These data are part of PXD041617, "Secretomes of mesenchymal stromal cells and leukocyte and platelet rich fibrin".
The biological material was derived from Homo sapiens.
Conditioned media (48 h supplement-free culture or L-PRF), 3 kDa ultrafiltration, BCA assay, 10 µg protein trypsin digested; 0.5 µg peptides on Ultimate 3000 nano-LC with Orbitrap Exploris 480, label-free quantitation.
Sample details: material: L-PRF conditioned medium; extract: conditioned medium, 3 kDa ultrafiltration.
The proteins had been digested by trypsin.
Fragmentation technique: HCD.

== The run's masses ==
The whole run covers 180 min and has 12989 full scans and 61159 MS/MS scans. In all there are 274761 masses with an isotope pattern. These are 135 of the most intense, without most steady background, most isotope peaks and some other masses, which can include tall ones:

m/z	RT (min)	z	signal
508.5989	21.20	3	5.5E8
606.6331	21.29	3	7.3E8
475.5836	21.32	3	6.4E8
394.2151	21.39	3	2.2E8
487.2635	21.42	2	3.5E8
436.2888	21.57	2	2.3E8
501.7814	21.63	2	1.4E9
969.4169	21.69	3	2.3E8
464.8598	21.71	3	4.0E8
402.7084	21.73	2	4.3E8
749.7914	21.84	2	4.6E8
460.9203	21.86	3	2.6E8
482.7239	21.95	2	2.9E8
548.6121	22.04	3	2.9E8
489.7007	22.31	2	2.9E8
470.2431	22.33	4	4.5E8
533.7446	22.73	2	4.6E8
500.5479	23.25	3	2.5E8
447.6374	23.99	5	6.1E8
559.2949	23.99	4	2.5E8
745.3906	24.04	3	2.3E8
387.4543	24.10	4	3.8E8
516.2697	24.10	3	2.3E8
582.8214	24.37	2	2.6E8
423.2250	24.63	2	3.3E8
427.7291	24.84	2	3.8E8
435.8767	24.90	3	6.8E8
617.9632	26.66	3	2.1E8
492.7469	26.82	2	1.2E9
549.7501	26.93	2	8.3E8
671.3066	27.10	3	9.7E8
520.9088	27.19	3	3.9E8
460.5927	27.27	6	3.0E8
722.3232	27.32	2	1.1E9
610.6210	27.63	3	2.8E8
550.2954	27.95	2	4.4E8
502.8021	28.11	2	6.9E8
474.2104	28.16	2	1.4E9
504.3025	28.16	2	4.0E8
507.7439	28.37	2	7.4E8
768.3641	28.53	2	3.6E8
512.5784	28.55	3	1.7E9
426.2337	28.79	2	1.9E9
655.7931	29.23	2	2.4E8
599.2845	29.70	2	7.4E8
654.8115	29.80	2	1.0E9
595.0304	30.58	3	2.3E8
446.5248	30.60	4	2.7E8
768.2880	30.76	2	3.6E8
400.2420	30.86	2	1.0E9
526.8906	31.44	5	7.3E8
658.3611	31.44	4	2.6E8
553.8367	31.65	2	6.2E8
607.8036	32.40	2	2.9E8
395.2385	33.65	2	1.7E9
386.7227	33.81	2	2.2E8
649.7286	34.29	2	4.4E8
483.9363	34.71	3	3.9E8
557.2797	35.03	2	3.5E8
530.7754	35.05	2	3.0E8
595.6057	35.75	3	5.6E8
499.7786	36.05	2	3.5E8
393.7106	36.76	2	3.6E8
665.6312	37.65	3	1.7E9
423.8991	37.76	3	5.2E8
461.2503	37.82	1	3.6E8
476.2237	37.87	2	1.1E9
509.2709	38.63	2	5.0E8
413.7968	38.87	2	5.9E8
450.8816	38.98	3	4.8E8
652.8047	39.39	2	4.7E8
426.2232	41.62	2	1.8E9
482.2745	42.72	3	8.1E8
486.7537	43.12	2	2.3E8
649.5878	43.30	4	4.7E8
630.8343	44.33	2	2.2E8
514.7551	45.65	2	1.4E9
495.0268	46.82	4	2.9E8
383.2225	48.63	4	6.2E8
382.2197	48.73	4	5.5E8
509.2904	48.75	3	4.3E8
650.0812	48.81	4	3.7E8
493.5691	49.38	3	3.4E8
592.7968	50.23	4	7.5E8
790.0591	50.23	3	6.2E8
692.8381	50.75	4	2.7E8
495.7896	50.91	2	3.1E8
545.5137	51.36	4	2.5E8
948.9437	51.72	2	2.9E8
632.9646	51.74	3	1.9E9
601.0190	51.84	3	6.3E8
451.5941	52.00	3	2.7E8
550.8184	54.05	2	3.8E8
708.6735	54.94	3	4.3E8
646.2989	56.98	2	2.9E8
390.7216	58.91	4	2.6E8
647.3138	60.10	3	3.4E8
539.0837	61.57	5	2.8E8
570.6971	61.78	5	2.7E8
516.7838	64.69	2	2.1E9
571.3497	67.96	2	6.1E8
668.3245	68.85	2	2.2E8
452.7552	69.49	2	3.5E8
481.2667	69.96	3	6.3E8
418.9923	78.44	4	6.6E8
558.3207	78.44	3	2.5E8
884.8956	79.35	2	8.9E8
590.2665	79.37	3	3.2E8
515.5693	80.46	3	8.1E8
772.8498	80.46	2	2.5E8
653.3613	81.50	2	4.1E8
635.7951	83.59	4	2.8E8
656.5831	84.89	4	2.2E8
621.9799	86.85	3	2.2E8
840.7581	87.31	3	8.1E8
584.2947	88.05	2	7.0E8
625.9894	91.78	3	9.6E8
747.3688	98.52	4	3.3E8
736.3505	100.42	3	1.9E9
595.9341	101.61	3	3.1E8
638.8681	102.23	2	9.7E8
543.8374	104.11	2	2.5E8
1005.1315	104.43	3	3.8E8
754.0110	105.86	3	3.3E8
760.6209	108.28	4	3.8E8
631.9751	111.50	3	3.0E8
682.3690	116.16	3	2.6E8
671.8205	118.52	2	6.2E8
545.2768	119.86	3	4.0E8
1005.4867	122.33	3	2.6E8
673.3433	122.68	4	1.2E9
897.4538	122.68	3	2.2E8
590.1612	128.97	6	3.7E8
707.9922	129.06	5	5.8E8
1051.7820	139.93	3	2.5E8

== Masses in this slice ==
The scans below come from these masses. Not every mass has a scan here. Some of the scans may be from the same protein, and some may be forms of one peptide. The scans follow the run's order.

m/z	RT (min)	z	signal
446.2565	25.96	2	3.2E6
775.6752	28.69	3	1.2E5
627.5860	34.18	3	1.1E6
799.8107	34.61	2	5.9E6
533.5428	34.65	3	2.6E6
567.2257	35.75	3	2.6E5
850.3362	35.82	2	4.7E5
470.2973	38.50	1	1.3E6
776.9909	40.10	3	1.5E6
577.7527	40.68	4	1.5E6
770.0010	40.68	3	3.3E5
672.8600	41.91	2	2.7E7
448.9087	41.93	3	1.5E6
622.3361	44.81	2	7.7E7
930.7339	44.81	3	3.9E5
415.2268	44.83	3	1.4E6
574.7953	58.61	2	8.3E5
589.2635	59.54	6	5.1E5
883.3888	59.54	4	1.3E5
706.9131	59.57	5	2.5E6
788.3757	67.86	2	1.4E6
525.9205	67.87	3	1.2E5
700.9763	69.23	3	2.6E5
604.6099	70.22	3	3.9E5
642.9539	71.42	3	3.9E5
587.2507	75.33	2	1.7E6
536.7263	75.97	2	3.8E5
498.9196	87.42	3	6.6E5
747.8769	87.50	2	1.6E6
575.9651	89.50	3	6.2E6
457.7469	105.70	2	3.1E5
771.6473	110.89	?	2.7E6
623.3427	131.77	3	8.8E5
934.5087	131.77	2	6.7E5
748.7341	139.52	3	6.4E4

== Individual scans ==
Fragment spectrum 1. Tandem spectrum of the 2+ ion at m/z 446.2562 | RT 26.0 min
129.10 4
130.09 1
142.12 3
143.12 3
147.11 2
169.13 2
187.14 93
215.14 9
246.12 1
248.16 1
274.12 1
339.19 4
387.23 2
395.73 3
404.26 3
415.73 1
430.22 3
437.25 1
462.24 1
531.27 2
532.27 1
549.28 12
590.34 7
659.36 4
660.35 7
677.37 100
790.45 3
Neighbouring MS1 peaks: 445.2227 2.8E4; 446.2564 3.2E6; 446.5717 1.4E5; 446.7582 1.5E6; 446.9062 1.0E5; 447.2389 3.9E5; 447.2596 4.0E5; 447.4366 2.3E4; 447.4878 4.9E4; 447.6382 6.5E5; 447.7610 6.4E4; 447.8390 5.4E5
Proposed sequence: TISWRTK [0.99]
Peak assignments: 129.10: y1-H2O; 130.09: y1-NH3; 147.11: y1; 187.14: a2; 215.14: b2; 246.12: internal SW-CO; 248.16: y2; 274.12: internal SW; 339.19: y5^2; 387.23: y3-NH3; 395.73: y6^2; 404.26: y3; 430.22: internal SWR; 437.25: p-H2O^2; 590.34: y4; 659.36: y5-H2O; 660.35: y5-NH3; 677.37: y5; 790.45: y6

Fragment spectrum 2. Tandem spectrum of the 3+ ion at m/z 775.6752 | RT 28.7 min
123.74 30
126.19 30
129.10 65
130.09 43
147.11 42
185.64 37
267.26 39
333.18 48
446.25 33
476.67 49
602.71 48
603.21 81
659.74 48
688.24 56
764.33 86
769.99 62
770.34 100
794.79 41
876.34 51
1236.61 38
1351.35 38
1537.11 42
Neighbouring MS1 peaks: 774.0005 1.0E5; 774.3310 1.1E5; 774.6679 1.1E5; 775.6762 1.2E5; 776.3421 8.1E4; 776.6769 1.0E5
Proposed sequence: C[+57.0215]DSSRWC[+57.0215]HDNGVNYKIGEK [0.99]
Peak assignments: 129.10: y1-H2O; 130.09: y1-NH3; 147.11: y1; 333.18: y3; 446.25: y4; 476.67: b7^2; 602.71: b9^2; 659.74: b10^2; 688.24: b11^2; 769.99: p-NH3^3; 794.79: b13^2; 876.34: b14^2; 1236.61: y11

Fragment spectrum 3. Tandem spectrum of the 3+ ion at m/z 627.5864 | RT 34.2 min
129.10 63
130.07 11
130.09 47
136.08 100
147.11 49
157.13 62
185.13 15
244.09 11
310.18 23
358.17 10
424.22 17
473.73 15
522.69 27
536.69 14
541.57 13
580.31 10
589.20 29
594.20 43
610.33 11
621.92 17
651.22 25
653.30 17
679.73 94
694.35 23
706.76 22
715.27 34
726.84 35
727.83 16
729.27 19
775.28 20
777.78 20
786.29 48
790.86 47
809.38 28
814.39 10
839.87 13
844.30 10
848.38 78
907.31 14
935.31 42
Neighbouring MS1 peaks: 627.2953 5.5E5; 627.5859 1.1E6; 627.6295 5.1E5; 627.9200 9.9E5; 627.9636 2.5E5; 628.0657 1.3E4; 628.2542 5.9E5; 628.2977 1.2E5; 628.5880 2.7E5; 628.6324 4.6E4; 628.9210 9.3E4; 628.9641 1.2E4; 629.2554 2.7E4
Proposed sequence: C[+39.9949]DSSRWC[+57.0215]HDNGVNYK [0.70]
Peak assignments: 129.10: y1-H2O; 130.09: y1-NH3; 136.08: Imm-Y; 147.11: y1; 310.18: y2; 424.22: y3; 473.73: y8^2; 536.69: b8^2; 541.57: y13^3; 580.31: y5; 589.20: b5; 594.20: b9^2; 651.22: b10^2; 679.73: b11^2; 694.35: y6; 729.27: b12^2; 775.28: b6; 777.78: b13-NH3^2; 786.29: b13^2; 809.38: y7; 907.31: a7; 935.31: b7

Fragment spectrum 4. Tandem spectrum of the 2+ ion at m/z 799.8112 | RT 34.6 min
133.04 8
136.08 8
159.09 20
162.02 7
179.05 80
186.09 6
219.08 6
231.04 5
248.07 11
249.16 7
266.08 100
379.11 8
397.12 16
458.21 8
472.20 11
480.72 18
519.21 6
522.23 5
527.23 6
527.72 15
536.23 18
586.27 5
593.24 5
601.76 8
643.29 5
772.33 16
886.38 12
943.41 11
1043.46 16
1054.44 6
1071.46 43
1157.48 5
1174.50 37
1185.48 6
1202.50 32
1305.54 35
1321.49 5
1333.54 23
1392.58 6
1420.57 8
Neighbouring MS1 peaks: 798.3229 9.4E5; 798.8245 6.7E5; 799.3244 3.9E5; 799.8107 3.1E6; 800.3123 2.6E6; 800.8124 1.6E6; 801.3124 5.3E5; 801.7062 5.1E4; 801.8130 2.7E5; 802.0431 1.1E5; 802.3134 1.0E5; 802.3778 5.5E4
Proposed sequence: WDRQGENGQMMSC[+57.0215] [0.99]
Peak assignments: 133.04: Imm-C(cam); 159.09: Imm-W; 179.05: y1; 186.09: internal QG; 219.08: internal MS; 248.07: y2-H2O; 266.08: y2; 379.11: y3-H2O; 397.12: y3; 458.21: b3; 472.20: b8^2; 527.23: b9-H2O^2; 527.72: b9-NH3^2; 536.23: b9^2; 586.27: b4; 593.24: b10-NH3^2; 601.76: b10^2; 643.29: b5; 772.33: b6; 886.38: b7; 943.41: b8; 1043.46: a9; 1054.44: b9-NH3; 1071.46: b9; 1174.50: a10; 1185.48: b10-NH3; 1202.50: b10; 1305.54: a11; 1333.54: b11; 1392.58: a12; 1420.57: b12

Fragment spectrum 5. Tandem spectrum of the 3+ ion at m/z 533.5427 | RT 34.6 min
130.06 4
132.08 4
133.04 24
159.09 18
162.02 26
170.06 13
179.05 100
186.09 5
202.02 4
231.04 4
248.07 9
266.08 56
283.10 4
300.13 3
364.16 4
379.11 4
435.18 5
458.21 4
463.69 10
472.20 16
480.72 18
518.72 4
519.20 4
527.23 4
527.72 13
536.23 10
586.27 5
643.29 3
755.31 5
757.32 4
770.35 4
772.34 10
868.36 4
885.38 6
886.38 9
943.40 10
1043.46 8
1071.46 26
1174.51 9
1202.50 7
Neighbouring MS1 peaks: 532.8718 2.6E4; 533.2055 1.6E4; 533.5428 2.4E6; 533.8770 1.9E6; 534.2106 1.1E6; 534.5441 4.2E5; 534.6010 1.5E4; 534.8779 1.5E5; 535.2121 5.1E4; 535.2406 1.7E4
Same neutral mass as scan 4, at another charge and at about the same time. Recurring here: that scan's b7, b8, b8^2, b9, b9^2, b10, y1 and y2.
Proposed sequence: WDRQGENGQMMSC[+57.0215] [0.99]
Peak assignments: 133.04: Imm-C(cam); 159.09: Imm-W; 179.05: y1; 186.09: internal QG; 248.07: y2-H2O; 266.08: y2; 300.13: internal NGQ; 379.11: y3-H2O; 435.18: b7-NH3^2; 458.21: b3; 463.69: b8-NH3^2; 472.20: b8^2; 527.23: b9-H2O^2; 527.72: b9-NH3^2; 536.23: b9^2; 586.27: b4; 643.29: b5; 755.31: b6-NH3; 772.34: b6; 868.36: b7-H2O; 886.38: b7; 943.40: b8; 1043.46: a9; 1071.46: b9; 1174.51: a10; 1202.50: b10

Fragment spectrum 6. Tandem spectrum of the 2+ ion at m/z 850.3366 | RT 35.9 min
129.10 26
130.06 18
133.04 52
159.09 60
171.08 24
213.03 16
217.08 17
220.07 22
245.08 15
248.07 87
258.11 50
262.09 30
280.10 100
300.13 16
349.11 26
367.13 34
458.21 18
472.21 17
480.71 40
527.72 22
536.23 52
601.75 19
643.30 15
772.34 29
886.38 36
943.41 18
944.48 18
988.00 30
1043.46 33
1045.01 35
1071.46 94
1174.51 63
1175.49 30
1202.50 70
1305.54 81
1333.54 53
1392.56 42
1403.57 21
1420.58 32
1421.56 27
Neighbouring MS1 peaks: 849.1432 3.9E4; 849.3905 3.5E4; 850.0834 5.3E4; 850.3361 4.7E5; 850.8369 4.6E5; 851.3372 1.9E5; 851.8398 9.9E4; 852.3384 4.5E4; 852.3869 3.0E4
Compared with scan 4, this peptide measures about 101.05 Da heavier. The peaks in common include that scan's b8, b8^2, b9, b9^2, b10, b10^2, b11 and b12. Shifted by that mass: that scan's y1 to 280.10 (y2 here), y2 to 367.13 (y3 here).
Proposed sequence: WDRQGENGQMMSC[+57.0215]T [0.99]
Peak assignments: 133.04: Imm-C(cam); 159.09: Imm-W; 220.07: internal SC[+57.0215]-CO; 248.07: internal SC[+57.0215]; 262.09: y2-H2O; 280.10: y2; 349.11: y3-H2O; 367.13: y3; 458.21: b3; 472.21: b8^2; 527.72: b9-NH3^2; 536.23: b9^2; 601.75: b10^2; 643.30: b5; 772.34: b6; 886.38: b7; 943.41: b8; 1043.46: a9; 1071.46: b9; 1174.51: a10; 1202.50: b10; 1305.54: a11; 1333.54: b11; 1420.58: b12

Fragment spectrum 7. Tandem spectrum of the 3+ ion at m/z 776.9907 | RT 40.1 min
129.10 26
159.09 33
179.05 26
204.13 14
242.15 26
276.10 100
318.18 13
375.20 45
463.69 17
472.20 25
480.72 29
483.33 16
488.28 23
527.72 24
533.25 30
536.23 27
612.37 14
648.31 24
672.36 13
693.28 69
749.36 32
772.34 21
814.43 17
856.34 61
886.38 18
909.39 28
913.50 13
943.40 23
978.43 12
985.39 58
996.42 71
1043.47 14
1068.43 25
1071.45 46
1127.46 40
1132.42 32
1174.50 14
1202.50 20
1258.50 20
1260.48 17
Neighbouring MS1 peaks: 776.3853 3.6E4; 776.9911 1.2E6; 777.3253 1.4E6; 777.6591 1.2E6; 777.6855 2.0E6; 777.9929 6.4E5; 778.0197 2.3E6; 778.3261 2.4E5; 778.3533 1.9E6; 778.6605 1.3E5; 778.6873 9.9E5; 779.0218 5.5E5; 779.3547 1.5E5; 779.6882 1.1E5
Relative to scan 6, this peptide measures about 629.29 Da heavier. Shared peaks include scan 6's b6, b7, b8, b8^2, b9, b9^2 and b10. Shifted by that mass: that scan's y2 to 909.39 (y8 here), y3 to 996.42 (y9 here).
Proposed sequence: WDRQGENGQMMSC[+57.0215]TC[+57.0215]LGNGK [0.99]
Peak assignments: 129.10: y1-H2O; 159.09: Imm-W; 204.13: y2; 318.18: y3; 375.20: y4; 463.69: b8-NH3^2; 472.20: b8^2; 488.28: y5; 527.72: b9-NH3^2; 536.23: b9^2; 648.31: y6; 749.36: y7; 772.34: b6; 886.38: b7; 909.39: y8; 943.40: b8; 996.42: y9; 1071.45: b9; 1127.46: y10; 1174.50: a10; 1202.50: b10; 1258.50: y11

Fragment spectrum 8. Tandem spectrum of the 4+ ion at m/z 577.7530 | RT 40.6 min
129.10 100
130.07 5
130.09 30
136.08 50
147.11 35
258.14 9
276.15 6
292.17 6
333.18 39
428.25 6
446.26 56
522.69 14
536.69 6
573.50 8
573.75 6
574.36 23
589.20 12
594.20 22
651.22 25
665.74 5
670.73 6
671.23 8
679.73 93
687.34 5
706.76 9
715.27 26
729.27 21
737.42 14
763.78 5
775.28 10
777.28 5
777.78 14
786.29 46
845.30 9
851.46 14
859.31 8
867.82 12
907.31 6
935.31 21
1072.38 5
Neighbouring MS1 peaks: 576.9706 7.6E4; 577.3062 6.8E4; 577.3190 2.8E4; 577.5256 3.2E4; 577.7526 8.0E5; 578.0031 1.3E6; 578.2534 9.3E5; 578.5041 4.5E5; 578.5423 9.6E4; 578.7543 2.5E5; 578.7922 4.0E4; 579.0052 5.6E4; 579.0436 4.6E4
Relative to scan 2, the neutral mass is about 17.02 Da lighter. The peaks in common include scan 2's y1, y3 and y4. Moved by the same mass, divided by the ion's charge: that scan's b9^2 to 594.20, b10^2 to 651.22, b11^2 to 679.73, b13^2 to 786.29, b14^2 to 867.82.
Proposed sequence: C[+39.9949]DSSRWC[+57.0215]HDNGVNYKIGEK [0.70]
Peak assignments: 129.10: y1-H2O; 130.07: y2-NH3^2; 130.09: y1-NH3; 136.08: Imm-Y; 147.11: y1; 258.14: y2-H2O; 276.15: y2; 292.17: internal YK; 333.18: y3; 428.25: y4-H2O; 446.26: y4; 536.69: b8^2; 573.50: p-NH3^4; 574.36: y5; 589.20: b5; 594.20: b9^2; 651.22: b10^2; 670.73: b11-H2O^2; 671.23: b11-H2O^2 M+1; 679.73: b11^2; 687.34: y12^2; 729.27: b12^2; 737.42: y6; 775.28: b6; 777.28: b13-H2O^2; 777.78: b13-NH3^2; 786.29: b13^2; 851.46: y7; 859.31: b14-NH3^2; 867.82: b14^2; 907.31: a7; 935.31: b7; 1072.38: b8

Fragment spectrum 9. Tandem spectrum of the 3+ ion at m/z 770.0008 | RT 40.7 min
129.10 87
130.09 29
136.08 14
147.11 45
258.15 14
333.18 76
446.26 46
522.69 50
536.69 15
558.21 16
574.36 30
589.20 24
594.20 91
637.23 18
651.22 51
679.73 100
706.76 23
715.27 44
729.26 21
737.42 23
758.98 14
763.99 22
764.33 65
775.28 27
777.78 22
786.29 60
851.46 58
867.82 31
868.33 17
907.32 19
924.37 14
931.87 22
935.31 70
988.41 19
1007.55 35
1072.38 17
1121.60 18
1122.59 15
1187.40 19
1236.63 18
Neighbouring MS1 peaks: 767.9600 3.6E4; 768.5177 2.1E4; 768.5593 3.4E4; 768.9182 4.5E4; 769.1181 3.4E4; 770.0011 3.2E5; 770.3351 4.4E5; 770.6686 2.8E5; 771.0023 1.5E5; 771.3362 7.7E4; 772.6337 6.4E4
Compared with scan 2, the neutral mass is about 17.02 Da lighter. Recurring here: that scan's y1, y3, y4 and y11. Shifted by that mass, divided by the ion's charge: that scan's b9^2 to 594.20, b10^2 to 651.22, b11^2 to 679.73, b13^2 to 786.29, b14^2 to 867.82.
Proposed sequence: C[+39.9949]DSSRWC[+57.0215]HDNGVNYKIGEK [0.70]
Peak assignments: 129.10: y1-H2O; 130.09: y1-NH3; 136.08: Imm-Y; 147.11: y1; 258.15: y2-H2O; 333.18: y3; 446.26: y4; 536.69: b8^2; 574.36: y5; 589.20: b5; 594.20: b9^2; 651.22: b10^2; 679.73: b11^2; 729.26: b12^2; 737.42: y6; 763.99: p-H2O^3; 764.33: p-NH3^3; 775.28: b6; 777.78: b13-NH3^2; 786.29: b13^2; 851.46: y7; 867.82: b14^2; 907.32: a7; 931.87: b15^2; 935.31: b7; 988.41: b16^2; 1007.55: y9; 1072.38: b8; 1121.60: y10; 1187.40: b9; 1236.63: y11

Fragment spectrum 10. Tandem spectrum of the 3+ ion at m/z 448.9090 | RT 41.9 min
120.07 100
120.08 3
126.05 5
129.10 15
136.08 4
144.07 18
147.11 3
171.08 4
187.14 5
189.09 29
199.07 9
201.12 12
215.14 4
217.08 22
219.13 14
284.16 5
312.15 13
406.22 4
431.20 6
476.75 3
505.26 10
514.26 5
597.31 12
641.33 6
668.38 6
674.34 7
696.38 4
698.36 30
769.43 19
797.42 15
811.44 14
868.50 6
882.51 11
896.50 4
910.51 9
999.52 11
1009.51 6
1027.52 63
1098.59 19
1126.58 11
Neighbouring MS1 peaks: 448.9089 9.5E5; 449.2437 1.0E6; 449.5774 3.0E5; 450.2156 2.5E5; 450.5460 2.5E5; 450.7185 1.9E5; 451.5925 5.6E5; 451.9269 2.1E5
Proposed sequence: DTLTSRPAQGVVT [0.90]
Peak assignments: 120.07: y1; 187.14: internal TL-CO; 189.09: a2; 199.07: b2-H2O; 201.12: y2-H2O; 215.14: internal TL; 217.08: b2; 219.13: y2; 312.15: b3-H2O; 476.75: b9-H2O^2; 505.26: b10-H2O^2; 514.26: b10^2; 674.34: b6; 896.50: y9-H2O; 999.52: a10; 1009.51: b10-H2O; 1027.52: b10; 1098.59: a11; 1126.58: b11

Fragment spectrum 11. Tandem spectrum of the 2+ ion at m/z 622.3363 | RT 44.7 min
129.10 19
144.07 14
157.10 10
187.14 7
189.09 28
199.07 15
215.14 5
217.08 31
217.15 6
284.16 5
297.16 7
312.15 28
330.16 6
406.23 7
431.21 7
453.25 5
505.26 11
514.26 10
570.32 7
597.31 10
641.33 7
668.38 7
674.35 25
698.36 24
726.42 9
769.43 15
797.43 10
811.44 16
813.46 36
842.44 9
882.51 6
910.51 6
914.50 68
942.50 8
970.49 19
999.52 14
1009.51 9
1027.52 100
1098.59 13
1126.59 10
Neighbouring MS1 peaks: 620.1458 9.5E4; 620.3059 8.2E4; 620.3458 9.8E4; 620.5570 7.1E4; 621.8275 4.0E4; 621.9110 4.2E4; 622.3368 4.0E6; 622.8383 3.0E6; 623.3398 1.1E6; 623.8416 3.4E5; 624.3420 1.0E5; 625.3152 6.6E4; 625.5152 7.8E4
Against scan 10, the neutral mass is about 101.05 Da lighter. Shared peaks include that scan's b2, b6, b10, b10^2 and b11.
Proposed sequence: DTLTSRPAQGVV [0.99]
Peak assignments: 129.10: internal GV-CO; 157.10: internal GV; 187.14: internal TL-CO; 189.09: a2; 199.07: b2-H2O; 215.14: internal TL; 217.08: b2; 217.15: y2; 297.16: internal PAQ; 312.15: b3-H2O; 330.16: b3; 431.21: b4; 453.25: internal PAQGV; 505.26: b10-H2O^2; 514.26: b10^2; 570.32: y6; 674.35: b6; 726.42: y7; 813.46: y8; 842.44: b8; 914.50: y9; 942.50: a9; 970.49: b9; 999.52: a10; 1009.51: b10-H2O; 1027.52: b10; 1098.59: a11; 1126.59: b11

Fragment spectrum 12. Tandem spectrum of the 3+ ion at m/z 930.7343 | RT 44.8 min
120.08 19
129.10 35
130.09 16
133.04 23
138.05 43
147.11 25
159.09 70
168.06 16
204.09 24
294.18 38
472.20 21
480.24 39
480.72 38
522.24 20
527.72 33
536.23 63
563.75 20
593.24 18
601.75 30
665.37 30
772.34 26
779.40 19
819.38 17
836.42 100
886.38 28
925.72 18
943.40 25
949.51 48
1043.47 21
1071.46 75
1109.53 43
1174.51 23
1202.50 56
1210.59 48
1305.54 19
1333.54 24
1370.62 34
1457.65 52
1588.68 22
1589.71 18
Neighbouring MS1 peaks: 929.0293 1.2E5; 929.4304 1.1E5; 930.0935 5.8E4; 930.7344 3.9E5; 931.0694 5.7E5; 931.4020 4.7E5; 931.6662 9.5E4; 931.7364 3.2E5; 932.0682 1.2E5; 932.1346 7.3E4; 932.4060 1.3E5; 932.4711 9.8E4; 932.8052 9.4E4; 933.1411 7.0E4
Relative to scan 7, the neutral mass is about 461.23 Da heavier. Shared peaks include that scan's b6, b7, b8, b8^2, b9, b9^2 and b10. Moved by the same mass: scan 7's y2 to 665.37 (y6 here), y3 to 779.40 (y7 here), y4 to 836.42 (y8 here), y5 to 949.51 (y9 here), y6 to 1109.53 (y10 here).
Proposed sequence: WDRQGENGQMMSC[+57.0215]TC[+57.0215]LGNGKGEFK [0.99]
Peak assignments: 120.08: Imm-F; 129.10: y1-H2O; 130.09: y1-NH3; 133.04: Imm-C(cam); 147.11: y1; 159.09: Imm-W; 294.18: y2; 472.20: b8^2; 480.24: y4; 527.72: b9-NH3^2; 536.23: b9^2; 593.24: b10-NH3^2; 601.75: b10^2; 665.37: y6; 772.34: b6; 779.40: y7; 836.42: y8; 886.38: b7; 943.40: b8; 949.51: y9; 1043.47: a9; 1071.46: b9; 1109.53: y10; 1202.50: b10; 1210.59: y11; 1305.54: a11; 1333.54: b11; 1370.62: y12; 1457.65: y13; 1588.68: y14

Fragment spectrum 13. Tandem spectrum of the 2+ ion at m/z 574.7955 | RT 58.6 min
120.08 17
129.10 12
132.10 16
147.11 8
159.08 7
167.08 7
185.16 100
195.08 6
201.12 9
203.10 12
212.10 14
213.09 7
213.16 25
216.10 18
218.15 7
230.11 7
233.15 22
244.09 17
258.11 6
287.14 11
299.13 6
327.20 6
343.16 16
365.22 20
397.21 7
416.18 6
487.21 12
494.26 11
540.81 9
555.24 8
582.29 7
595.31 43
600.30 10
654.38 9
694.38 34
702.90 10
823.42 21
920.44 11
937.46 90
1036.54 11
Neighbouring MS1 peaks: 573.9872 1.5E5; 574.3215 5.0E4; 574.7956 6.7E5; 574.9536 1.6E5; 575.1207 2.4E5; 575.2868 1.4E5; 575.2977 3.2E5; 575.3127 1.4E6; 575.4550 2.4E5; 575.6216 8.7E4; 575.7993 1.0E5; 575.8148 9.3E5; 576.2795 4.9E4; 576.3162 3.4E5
Proposed sequence: TGQEALSQTTI [0.90]
Peak assignments: 132.10: y1; 159.08: b2; 233.15: y2; 287.14: b3; 416.18: b4; 487.21: b5; 582.29: b6-H2O; 600.30: b6

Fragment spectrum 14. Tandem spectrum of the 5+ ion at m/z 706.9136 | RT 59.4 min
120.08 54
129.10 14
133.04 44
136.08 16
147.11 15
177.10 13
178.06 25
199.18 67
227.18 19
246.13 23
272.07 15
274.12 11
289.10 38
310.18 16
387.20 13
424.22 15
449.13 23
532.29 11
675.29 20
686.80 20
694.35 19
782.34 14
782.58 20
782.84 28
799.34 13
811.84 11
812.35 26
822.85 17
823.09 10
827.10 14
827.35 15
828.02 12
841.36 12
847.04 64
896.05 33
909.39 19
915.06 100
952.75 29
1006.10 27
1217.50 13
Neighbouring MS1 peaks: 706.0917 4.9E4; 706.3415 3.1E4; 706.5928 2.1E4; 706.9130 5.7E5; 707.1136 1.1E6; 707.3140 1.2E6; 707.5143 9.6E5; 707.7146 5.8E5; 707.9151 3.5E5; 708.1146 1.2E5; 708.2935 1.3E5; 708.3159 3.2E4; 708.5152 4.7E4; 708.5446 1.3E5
Proposed sequence: LLC[+57.0215]QC[+57.0215]LGFGSGHFRC[+57.0215]DSSRWC[+57.0215]HDNGVNYK [0.90]
Peak assignments: 120.08: Imm-F; 129.10: y1-H2O; 133.04: Imm-C(cam); 136.08: Imm-Y; 147.11: y1; 199.18: a2; 227.18: b2; 246.13: internal LC[+57.0215]-CO; 274.12: internal LC[+57.0215]; 289.10: internal C[+57.0215]Q; 310.18: y2; 387.20: b3; 424.22: y3; 449.13: internal C[+57.0215]QC[+57.0215]; 675.29: b5; 694.35: y6; 828.02: y20^3; 847.04: y21^3; 896.05: y22^3; 915.06: y23^3; 952.75: y24^3; 1006.10: y25^3

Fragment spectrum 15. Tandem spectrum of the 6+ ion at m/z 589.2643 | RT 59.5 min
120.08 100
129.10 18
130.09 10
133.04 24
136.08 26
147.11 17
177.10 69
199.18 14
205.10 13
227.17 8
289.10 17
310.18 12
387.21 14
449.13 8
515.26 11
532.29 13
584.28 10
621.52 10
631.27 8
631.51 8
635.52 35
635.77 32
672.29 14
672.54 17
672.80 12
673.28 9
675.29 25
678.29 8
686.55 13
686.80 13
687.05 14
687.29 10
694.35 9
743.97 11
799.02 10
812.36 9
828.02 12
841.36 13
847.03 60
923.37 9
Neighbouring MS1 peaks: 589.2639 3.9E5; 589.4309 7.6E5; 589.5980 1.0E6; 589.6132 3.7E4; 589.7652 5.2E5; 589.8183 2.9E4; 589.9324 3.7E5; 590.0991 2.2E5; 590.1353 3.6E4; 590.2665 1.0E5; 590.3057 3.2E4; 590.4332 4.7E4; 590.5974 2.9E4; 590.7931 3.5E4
The same neutral mass as scan 14, in a different charge state and at about the same time. Recurring here: that scan's b2, b3, b5, y1, y2, y6, y20^3 and y21^3.
Proposed sequence: LLC[+57.0215]QC[+57.0215]LGFGSGHFRC[+57.0215]DSSRWC[+57.0215]HDNGVNYK [0.90]
Peak assignments: 120.08: Imm-F; 129.10: y1-H2O; 130.09: y1-NH3; 133.04: Imm-C(cam); 136.08: Imm-Y; 147.11: y1; 177.10: internal GF-CO; 199.18: a2; 205.10: internal GF; 227.17: b2; 289.10: internal C[+57.0215]Q; 310.18: y2; 387.21: b3; 449.13: internal C[+57.0215]QC[+57.0215]; 515.26: b4; 675.29: b5; 694.35: y6; 799.02: y19^3; 828.02: y20^3; 847.03: y21^3

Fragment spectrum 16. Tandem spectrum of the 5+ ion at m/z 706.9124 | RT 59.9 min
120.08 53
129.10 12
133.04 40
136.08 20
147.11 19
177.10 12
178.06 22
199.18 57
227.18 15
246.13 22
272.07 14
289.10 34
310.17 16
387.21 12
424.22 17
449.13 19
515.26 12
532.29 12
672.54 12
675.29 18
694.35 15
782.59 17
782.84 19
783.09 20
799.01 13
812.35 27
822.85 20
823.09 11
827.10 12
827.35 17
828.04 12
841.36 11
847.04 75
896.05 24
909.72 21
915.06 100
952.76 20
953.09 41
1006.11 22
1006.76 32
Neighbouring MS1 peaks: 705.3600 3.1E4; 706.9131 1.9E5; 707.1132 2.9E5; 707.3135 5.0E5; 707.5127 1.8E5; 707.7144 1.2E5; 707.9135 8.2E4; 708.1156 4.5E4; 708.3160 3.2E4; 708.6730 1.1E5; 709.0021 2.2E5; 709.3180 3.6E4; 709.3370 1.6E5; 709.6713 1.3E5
Same precursor as scan 14. Recurring here: scan 14's y3, y6, y20^3, y21^3, y22^3, y23^3, y24^3 and y25^3.
Proposed sequence: LLC[+57.0215]QC[+57.0215]LGFGSGHFRC[+57.0215]DSSRWC[+57.0215]HDNGVNYK [0.90]
Peak assignments: 120.08: Imm-F; 129.10: y1-H2O; 133.04: Imm-C(cam); 136.08: Imm-Y; 147.11: y1; 199.18: a2; 227.18: b2; 289.10: internal C[+57.0215]Q; 310.17: y2; 387.21: b3; 424.22: y3; 449.13: internal C[+57.0215]QC[+57.0215]; 515.26: b4; 675.29: b5; 694.35: y6; 799.01: y19^3; 828.04: y20^3; 847.04: y21^3; 896.05: y22^3; 915.06: y23^3; 952.76: y24^3; 953.09: y24^3 M+1; 1006.11: y25^3

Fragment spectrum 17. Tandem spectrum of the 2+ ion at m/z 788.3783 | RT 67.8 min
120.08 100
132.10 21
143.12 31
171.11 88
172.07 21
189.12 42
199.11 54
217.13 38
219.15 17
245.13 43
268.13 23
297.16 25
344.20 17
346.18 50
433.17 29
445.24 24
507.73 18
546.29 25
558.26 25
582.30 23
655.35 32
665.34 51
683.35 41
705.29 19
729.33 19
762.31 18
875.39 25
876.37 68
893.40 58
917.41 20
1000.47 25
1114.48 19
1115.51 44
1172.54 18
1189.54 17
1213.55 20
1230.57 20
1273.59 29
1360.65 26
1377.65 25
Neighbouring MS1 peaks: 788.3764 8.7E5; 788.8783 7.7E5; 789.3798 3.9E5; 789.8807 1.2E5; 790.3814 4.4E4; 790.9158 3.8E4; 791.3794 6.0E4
Proposed sequence: TPFVTHPGYDTGNGI [0.99]
Peak assignments: 120.08: Imm-F; 132.10: y1; 171.11: a2; 172.07: internal GN; 189.12: y2; 199.11: b2; 217.13: internal PF-CO; 245.13: internal PF; 344.20: internal PFV; 346.18: b3; 433.17: internal PGYD; 445.24: b4; 546.29: b5; 558.26: b10^2; 655.35: a6; 665.34: b6-H2O; 683.35: b6; 729.33: y14-NH3^2; 875.39: y9-H2O; 876.37: y9-NH3; 893.40: y9; 1000.47: b9; 1114.48: y11-NH3; 1115.51: b10; 1213.55: y12-NH3; 1230.57: y12; 1273.59: b12; 1377.65: y13

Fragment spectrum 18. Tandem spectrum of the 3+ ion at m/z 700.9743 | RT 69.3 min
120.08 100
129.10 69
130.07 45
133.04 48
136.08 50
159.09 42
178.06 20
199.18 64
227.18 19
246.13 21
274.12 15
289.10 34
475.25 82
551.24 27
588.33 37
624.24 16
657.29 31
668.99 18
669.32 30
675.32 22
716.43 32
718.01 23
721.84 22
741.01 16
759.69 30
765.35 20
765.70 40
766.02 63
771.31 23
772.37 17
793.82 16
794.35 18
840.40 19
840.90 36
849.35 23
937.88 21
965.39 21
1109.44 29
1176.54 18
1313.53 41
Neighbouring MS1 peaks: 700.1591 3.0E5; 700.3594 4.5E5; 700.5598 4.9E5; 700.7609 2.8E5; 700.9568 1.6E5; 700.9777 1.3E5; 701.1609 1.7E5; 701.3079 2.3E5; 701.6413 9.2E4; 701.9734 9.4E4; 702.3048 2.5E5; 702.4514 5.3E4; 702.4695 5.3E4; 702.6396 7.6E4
Proposed sequence: LLC[+57.0215]QC[+57.0215]LGFGSGHFRC[+57.0215]DSS [0.90]
Peak assignments: 120.08: Imm-F; 133.04: Imm-C(cam); 199.18: a2; 227.18: b2; 624.24: y5; 657.29: b5-H2O; 771.31: y6; 793.82: y14^2; 937.88: y16^2; 965.39: y8; 1109.44: y10; 1313.53: y12

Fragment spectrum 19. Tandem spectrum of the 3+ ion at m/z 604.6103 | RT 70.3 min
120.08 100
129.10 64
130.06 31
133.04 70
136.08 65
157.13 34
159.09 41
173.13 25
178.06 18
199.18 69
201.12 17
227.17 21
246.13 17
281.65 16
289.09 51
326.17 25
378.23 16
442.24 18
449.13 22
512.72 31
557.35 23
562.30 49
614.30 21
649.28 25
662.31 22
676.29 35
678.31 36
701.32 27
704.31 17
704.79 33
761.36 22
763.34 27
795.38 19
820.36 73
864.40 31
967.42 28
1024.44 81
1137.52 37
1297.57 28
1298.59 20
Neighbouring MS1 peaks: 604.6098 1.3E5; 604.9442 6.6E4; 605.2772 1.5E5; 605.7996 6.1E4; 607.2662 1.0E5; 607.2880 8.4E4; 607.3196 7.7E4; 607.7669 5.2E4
Compared with scan 18, the neutral mass is about 289.09 Da lighter. Recurring here: that scan's b2. Shifted by that mass, divided by the ion's charge: scan 18's y8 to 676.29 (y5 here), y10 to 820.36 (y7 here), y12 to 1024.44 (y9 here), y14^2 to 649.28 (y11^2 here).
Proposed sequence: LLC[+57.0215]QC[+57.0215]LGFGSGHFRC[+57.0215] [0.99]
Peak assignments: 120.08: Imm-F; 133.04: Imm-C(cam); 199.18: a2; 227.17: b2; 289.09: internal C[+57.0215]Q; 449.13: internal C[+57.0215]QC[+57.0215]; 512.72: y9^2; 649.28: y11^2; 676.29: y5; 704.31: y12-H2O^2; 704.79: y12-NH3^2; 820.36: y7; 967.42: y8; 1024.44: y9; 1137.52: y10; 1297.57: y11

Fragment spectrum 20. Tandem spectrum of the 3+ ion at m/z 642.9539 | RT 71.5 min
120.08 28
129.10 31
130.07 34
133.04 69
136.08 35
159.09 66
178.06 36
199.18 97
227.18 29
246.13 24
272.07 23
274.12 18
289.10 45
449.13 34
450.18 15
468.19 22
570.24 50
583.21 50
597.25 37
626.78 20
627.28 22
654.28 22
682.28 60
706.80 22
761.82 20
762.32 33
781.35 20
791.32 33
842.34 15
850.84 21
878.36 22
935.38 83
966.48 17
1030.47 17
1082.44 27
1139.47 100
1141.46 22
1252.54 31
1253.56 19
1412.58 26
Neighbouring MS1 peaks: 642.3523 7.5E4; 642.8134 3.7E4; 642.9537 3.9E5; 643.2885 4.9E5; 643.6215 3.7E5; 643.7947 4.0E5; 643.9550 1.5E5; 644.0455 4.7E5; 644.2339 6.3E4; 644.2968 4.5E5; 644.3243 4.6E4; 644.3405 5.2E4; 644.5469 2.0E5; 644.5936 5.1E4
Relative to scan 19, the neutral mass is about 115.03 Da heavier. The peaks in common include scan 19's b2. Shifted by that mass, divided by the ion's charge: that scan's y5 to 791.32 (y6 here), y7 to 935.38 (y8 here), y8 to 1082.44 (y9 here), y9 to 1139.47 (y10 here), y9^2 to 570.24 (y10^2 here).
Proposed sequence: LLC[+57.0215]QC[+57.0215]LGFGSGHFRC[+57.0215]D [0.99]
Peak assignments: 120.08: Imm-F; 133.04: Imm-C(cam); 199.18: a2; 227.18: b2; 246.13: internal LC[+57.0215]-CO; 274.12: internal LC[+57.0215]; 289.10: internal C[+57.0215]Q; 449.13: internal C[+57.0215]QC[+57.0215]; 450.18: y3; 468.19: y8^2; 570.24: y10^2; 597.25: y4; 626.78: y11^2; 627.28: y11^2 M+1; 706.80: y12^2; 761.82: y13-H2O^2; 762.32: y13-NH3^2; 791.32: y6; 842.34: y14-NH3^2; 850.84: y14^2; 878.36: y7; 935.38: y8; 1082.44: y9; 1139.47: y10; 1252.54: y11; 1412.58: y12

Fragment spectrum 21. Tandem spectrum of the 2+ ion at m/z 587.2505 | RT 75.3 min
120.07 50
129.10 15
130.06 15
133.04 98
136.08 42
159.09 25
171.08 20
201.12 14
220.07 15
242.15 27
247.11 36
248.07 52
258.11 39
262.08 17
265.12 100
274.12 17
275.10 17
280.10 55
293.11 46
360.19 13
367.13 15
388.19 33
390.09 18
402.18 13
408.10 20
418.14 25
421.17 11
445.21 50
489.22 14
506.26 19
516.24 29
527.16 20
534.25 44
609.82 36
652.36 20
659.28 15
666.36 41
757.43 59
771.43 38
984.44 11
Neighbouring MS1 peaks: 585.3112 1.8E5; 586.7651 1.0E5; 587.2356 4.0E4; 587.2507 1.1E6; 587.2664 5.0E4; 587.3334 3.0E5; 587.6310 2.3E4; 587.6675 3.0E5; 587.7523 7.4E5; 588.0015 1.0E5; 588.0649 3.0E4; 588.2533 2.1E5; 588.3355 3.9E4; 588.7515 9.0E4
Proposed sequence: EYLGAIC[+57.0215]SC[+57.0215]T [0.99]
Peak assignments: 120.07: y1; 133.04: Imm-C(cam); 136.08: Imm-Y; 220.07: internal C[+57.0215]S-CO; 242.15: internal LGA; 248.07: internal C[+57.0215]S; 262.08: y2-H2O; 265.12: a2; 274.12: internal IC[+57.0215]; 275.10: b2-H2O; 280.10: y2; 293.11: b2; 367.13: y3; 388.19: b3-H2O; 390.09: internal C[+57.0215]SC[+57.0215]-H2O; 402.18: internal GAIC[+57.0215]; 408.10: internal C[+57.0215]SC[+57.0215]; 445.21: b4-H2O; 506.26: a5; 516.24: b5-H2O; 527.16: y4; 534.25: b5

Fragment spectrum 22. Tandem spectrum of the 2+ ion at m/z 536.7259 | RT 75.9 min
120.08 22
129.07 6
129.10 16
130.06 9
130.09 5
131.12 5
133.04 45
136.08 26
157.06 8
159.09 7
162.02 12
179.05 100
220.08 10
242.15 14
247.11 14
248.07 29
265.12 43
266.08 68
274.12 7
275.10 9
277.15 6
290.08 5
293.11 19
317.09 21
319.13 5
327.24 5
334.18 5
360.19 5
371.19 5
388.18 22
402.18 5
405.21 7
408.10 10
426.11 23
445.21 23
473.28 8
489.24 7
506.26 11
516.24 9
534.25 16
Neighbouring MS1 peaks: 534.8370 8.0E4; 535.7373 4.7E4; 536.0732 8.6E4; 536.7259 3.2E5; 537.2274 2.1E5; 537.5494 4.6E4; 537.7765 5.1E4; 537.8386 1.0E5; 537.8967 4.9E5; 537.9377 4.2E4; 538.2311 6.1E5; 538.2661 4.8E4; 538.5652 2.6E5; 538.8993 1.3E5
Relative to scan 21, this peptide measures about 101.05 Da lighter. The peaks in common include scan 21's b2 and b5. Moved by the same mass: scan 21's y2 to 179.05 (y1 here), y3 to 266.08 (y2 here), y4 to 426.11 (y3 here).
Proposed sequence: EYLGAIC[+57.0215]SC[+57.0215] [0.99]
Peak assignments: 129.07: internal GA; 133.04: Imm-C(cam); 136.08: Imm-Y; 179.05: y1; 242.15: internal LGA; 248.07: y2-H2O; 265.12: a2; 266.08: y2; 274.12: internal IC[+57.0215]; 275.10: b2-H2O; 277.15: internal YL; 293.11: b2; 334.18: internal YLG; 388.18: b3-H2O; 402.18: internal GAIC[+57.0215]; 405.21: internal YLGA; 408.10: y3-H2O; 426.11: y3; 445.21: b4-H2O; 516.24: b5-H2O; 534.25: b5

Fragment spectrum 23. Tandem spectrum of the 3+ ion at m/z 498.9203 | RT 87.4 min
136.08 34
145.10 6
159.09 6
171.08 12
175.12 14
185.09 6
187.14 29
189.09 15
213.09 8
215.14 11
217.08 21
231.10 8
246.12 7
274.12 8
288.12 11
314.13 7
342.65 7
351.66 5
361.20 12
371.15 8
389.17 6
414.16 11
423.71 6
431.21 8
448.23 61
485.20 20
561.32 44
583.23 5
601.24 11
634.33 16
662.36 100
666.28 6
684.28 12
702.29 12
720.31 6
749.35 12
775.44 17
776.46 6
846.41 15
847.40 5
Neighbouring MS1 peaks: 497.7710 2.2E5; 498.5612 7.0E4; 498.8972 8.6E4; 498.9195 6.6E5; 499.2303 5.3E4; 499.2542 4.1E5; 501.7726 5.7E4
Proposed sequence: TDATETTITISWR [0.99]
Peak assignments: 159.09: Imm-W; 175.12: y1; 187.14: internal TI-CO; 189.09: a2; 213.09: internal TE-H2O; 215.14: internal TI; 217.08: b2; 231.10: internal TE; 246.12: internal SW-CO; 274.12: internal SW; 288.12: b3; 361.20: y2; 371.15: b4-H2O; 389.17: b4; 431.21: y3-NH3; 448.23: y3; 561.32: y4; 601.24: b6-H2O; 662.36: y5; 702.29: b7-H2O; 720.31: b7; 775.44: y6

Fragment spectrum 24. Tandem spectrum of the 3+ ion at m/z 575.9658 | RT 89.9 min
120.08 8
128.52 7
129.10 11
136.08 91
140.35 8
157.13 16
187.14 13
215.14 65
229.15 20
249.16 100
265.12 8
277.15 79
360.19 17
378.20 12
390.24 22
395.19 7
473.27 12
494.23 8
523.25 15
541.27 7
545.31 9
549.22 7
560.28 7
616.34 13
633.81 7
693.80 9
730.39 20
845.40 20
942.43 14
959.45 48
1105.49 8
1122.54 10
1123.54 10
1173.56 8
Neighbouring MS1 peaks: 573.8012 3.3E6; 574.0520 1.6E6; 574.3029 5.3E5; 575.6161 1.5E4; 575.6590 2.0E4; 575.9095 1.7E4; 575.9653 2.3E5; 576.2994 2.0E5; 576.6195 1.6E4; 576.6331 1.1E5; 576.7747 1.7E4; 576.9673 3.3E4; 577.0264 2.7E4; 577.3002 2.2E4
Proposed sequence: IYLYTLNDNARSSPV [0.99]
Peak assignments: 136.08: Imm-Y; 215.14: y2; 249.16: a2; 265.12: internal YT; 277.15: b2; 360.19: internal LYT-H2O; 378.20: internal LYT; 390.24: b3; 545.31: y5; 616.34: y6; 730.39: y7; 845.40: y8; 942.43: y9-NH3; 959.45: y9

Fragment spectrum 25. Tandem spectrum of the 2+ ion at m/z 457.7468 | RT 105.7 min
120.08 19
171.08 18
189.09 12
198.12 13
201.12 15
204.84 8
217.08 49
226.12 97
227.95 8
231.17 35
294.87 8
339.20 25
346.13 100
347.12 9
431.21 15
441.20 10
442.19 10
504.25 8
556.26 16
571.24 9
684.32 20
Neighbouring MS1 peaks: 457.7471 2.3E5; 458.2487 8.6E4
Proposed sequence: TDELPQLV [0.95]
Peak assignments: 189.09: a2; 198.12: internal PQ-CO; 217.08: b2; 226.12: internal PQ; 231.17: y2; 339.20: internal LPQ; 346.13: b3; 441.20: b4-H2O; 556.26: b5; 684.32: b6

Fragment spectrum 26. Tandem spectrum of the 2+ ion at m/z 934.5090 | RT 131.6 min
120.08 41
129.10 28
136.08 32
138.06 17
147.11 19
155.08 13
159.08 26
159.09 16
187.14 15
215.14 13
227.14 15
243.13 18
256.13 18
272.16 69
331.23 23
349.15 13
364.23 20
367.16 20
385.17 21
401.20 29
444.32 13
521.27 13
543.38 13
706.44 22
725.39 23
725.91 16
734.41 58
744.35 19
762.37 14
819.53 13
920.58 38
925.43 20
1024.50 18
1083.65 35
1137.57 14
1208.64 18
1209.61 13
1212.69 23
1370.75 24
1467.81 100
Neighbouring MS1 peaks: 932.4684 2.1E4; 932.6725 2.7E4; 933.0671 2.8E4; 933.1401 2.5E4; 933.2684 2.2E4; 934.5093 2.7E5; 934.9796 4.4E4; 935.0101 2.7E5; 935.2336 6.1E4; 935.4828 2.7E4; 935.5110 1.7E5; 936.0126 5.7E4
Proposed sequence: TGLEPGTEYTIYVIALK [0.99]
Peak assignments: 129.10: y1-H2O; 136.08: Imm-Y; 147.11: y1; 155.08: internal PG; 159.08: b2; 187.14: internal TI-CO; 215.14: internal TI; 243.13: internal LE; 256.13: internal PGT; 272.16: b3; 331.23: y3; 385.17: internal EPGT; 401.20: b4; 444.32: y4; 543.38: y5; 706.44: y6; 725.39: y13-H2O^2; 725.91: y13-NH3^2; 734.41: y13^2; 819.53: y7; 920.58: y8; 1083.65: y9; 1212.69: y10; 1370.75: y12; 1467.81: y13

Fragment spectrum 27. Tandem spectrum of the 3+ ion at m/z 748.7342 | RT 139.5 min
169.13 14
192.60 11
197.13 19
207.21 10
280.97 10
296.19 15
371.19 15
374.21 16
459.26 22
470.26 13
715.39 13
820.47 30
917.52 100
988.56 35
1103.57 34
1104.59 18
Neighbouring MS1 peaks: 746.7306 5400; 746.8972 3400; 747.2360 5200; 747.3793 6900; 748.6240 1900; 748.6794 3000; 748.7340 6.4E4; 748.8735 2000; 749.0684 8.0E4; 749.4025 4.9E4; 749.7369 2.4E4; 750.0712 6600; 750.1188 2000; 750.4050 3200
Proposed sequence: SSPVVIDASTAIDAPSNLRFLA [0.90]
Peak assignments: 169.13: internal PV-CO; 197.13: internal PV; 296.19: internal PVV; 371.19: b4; 459.26: y8^2; 470.26: b5; 820.47: y7; 917.52: y8; 988.56: y9; 1103.57: y10

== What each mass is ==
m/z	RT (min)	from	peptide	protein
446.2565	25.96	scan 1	TISWRTK	FN1
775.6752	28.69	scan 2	C[+57.0215]DSSRWC[+57.0215]HDNGVNYKIGEK	FN1
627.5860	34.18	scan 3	C[+39.9949]DSSRWC[+57.0215]HDNGVNYK (uncertain)	FN1, if the peptide is right
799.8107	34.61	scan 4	WDRQGENGQMMSC[+57.0215]	FN1
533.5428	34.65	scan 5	WDRQGENGQMMSC[+57.0215]	FN1
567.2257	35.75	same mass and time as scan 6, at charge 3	WDRQGENGQMMSC[+57.0215]T	FN1
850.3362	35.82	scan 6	WDRQGENGQMMSC[+57.0215]T	FN1
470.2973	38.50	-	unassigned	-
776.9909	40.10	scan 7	WDRQGENGQMMSC[+57.0215]TC[+57.0215]LGNGK	FN1
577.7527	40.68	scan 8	C[+39.9949]DSSRWC[+57.0215]HDNGVNYKIGEK (uncertain)	FN1, if the peptide is right
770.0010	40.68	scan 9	C[+39.9949]DSSRWC[+57.0215]HDNGVNYKIGEK (uncertain)	FN1, if the peptide is right
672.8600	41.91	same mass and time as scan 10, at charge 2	DTLTSRPAQGVVT	FN1
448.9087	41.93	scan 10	DTLTSRPAQGVVT	FN1
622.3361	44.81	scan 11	DTLTSRPAQGVV	FN1
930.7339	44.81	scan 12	WDRQGENGQMMSC[+57.0215]TC[+57.0215]LGNGKGEFK	FN1
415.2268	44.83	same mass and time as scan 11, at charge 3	DTLTSRPAQGVV	FN1
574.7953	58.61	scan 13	TGQEALSQTTI	FN1
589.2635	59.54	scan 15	LLC[+57.0215]QC[+57.0215]LGFGSGHFRC[+57.0215]DSSRWC[+57.0215]HDNGVNYK	FN1
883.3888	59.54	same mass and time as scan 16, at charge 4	LLC[+57.0215]QC[+57.0215]LGFGSGHFRC[+57.0215]DSSRWC[+57.0215]HDNGVNYK	FN1
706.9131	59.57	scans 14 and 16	LLC[+57.0215]QC[+57.0215]LGFGSGHFRC[+57.0215]DSSRWC[+57.0215]HDNGVNYK	FN1
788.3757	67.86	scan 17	TPFVTHPGYDTGNGI	FN1
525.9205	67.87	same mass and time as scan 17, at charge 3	TPFVTHPGYDTGNGI	FN1
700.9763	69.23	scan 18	LLC[+57.0215]QC[+57.0215]LGFGSGHFRC[+57.0215]DSS	FN1
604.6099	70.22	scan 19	LLC[+57.0215]QC[+57.0215]LGFGSGHFRC[+57.0215]	FN1
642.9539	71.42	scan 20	LLC[+57.0215]QC[+57.0215]LGFGSGHFRC[+57.0215]D	FN1
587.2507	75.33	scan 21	EYLGAIC[+57.0215]SC[+57.0215]T	FN1
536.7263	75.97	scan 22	EYLGAIC[+57.0215]SC[+57.0215]	FN1
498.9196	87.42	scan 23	TDATETTITISWR	FN1
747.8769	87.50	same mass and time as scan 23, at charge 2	TDATETTITISWR	FN1
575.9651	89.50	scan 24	IYLYTLNDNARSSPV	FN1
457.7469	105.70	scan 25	TDELPQLV	FN1
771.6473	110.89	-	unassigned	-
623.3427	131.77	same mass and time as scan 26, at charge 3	TGLEPGTEYTIYVIALK	FN1
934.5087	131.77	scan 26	TGLEPGTEYTIYVIALK	FN1
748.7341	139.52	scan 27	SSPVVIDASTAIDAPSNLRFLA	FN1

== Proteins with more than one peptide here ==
- Scans 1, 2, 4, 5, 6, 7, 10, 11, 12, 13, 14, 15, 16, 17, 18, 19, 20, 21, 22, 23, 24, 25, 26 and 27: 21 peptides of Fibronectin (FN1, P02751). These scans cover residues 1888-1900, 1914-1928, 1972-2004, 2052-2068, 2082-2089, 2111-2125, 2202-2212, 2322-2378 and 2402-2411 of its 2477 residues. Scans 3, 8 and 9 may belong here too.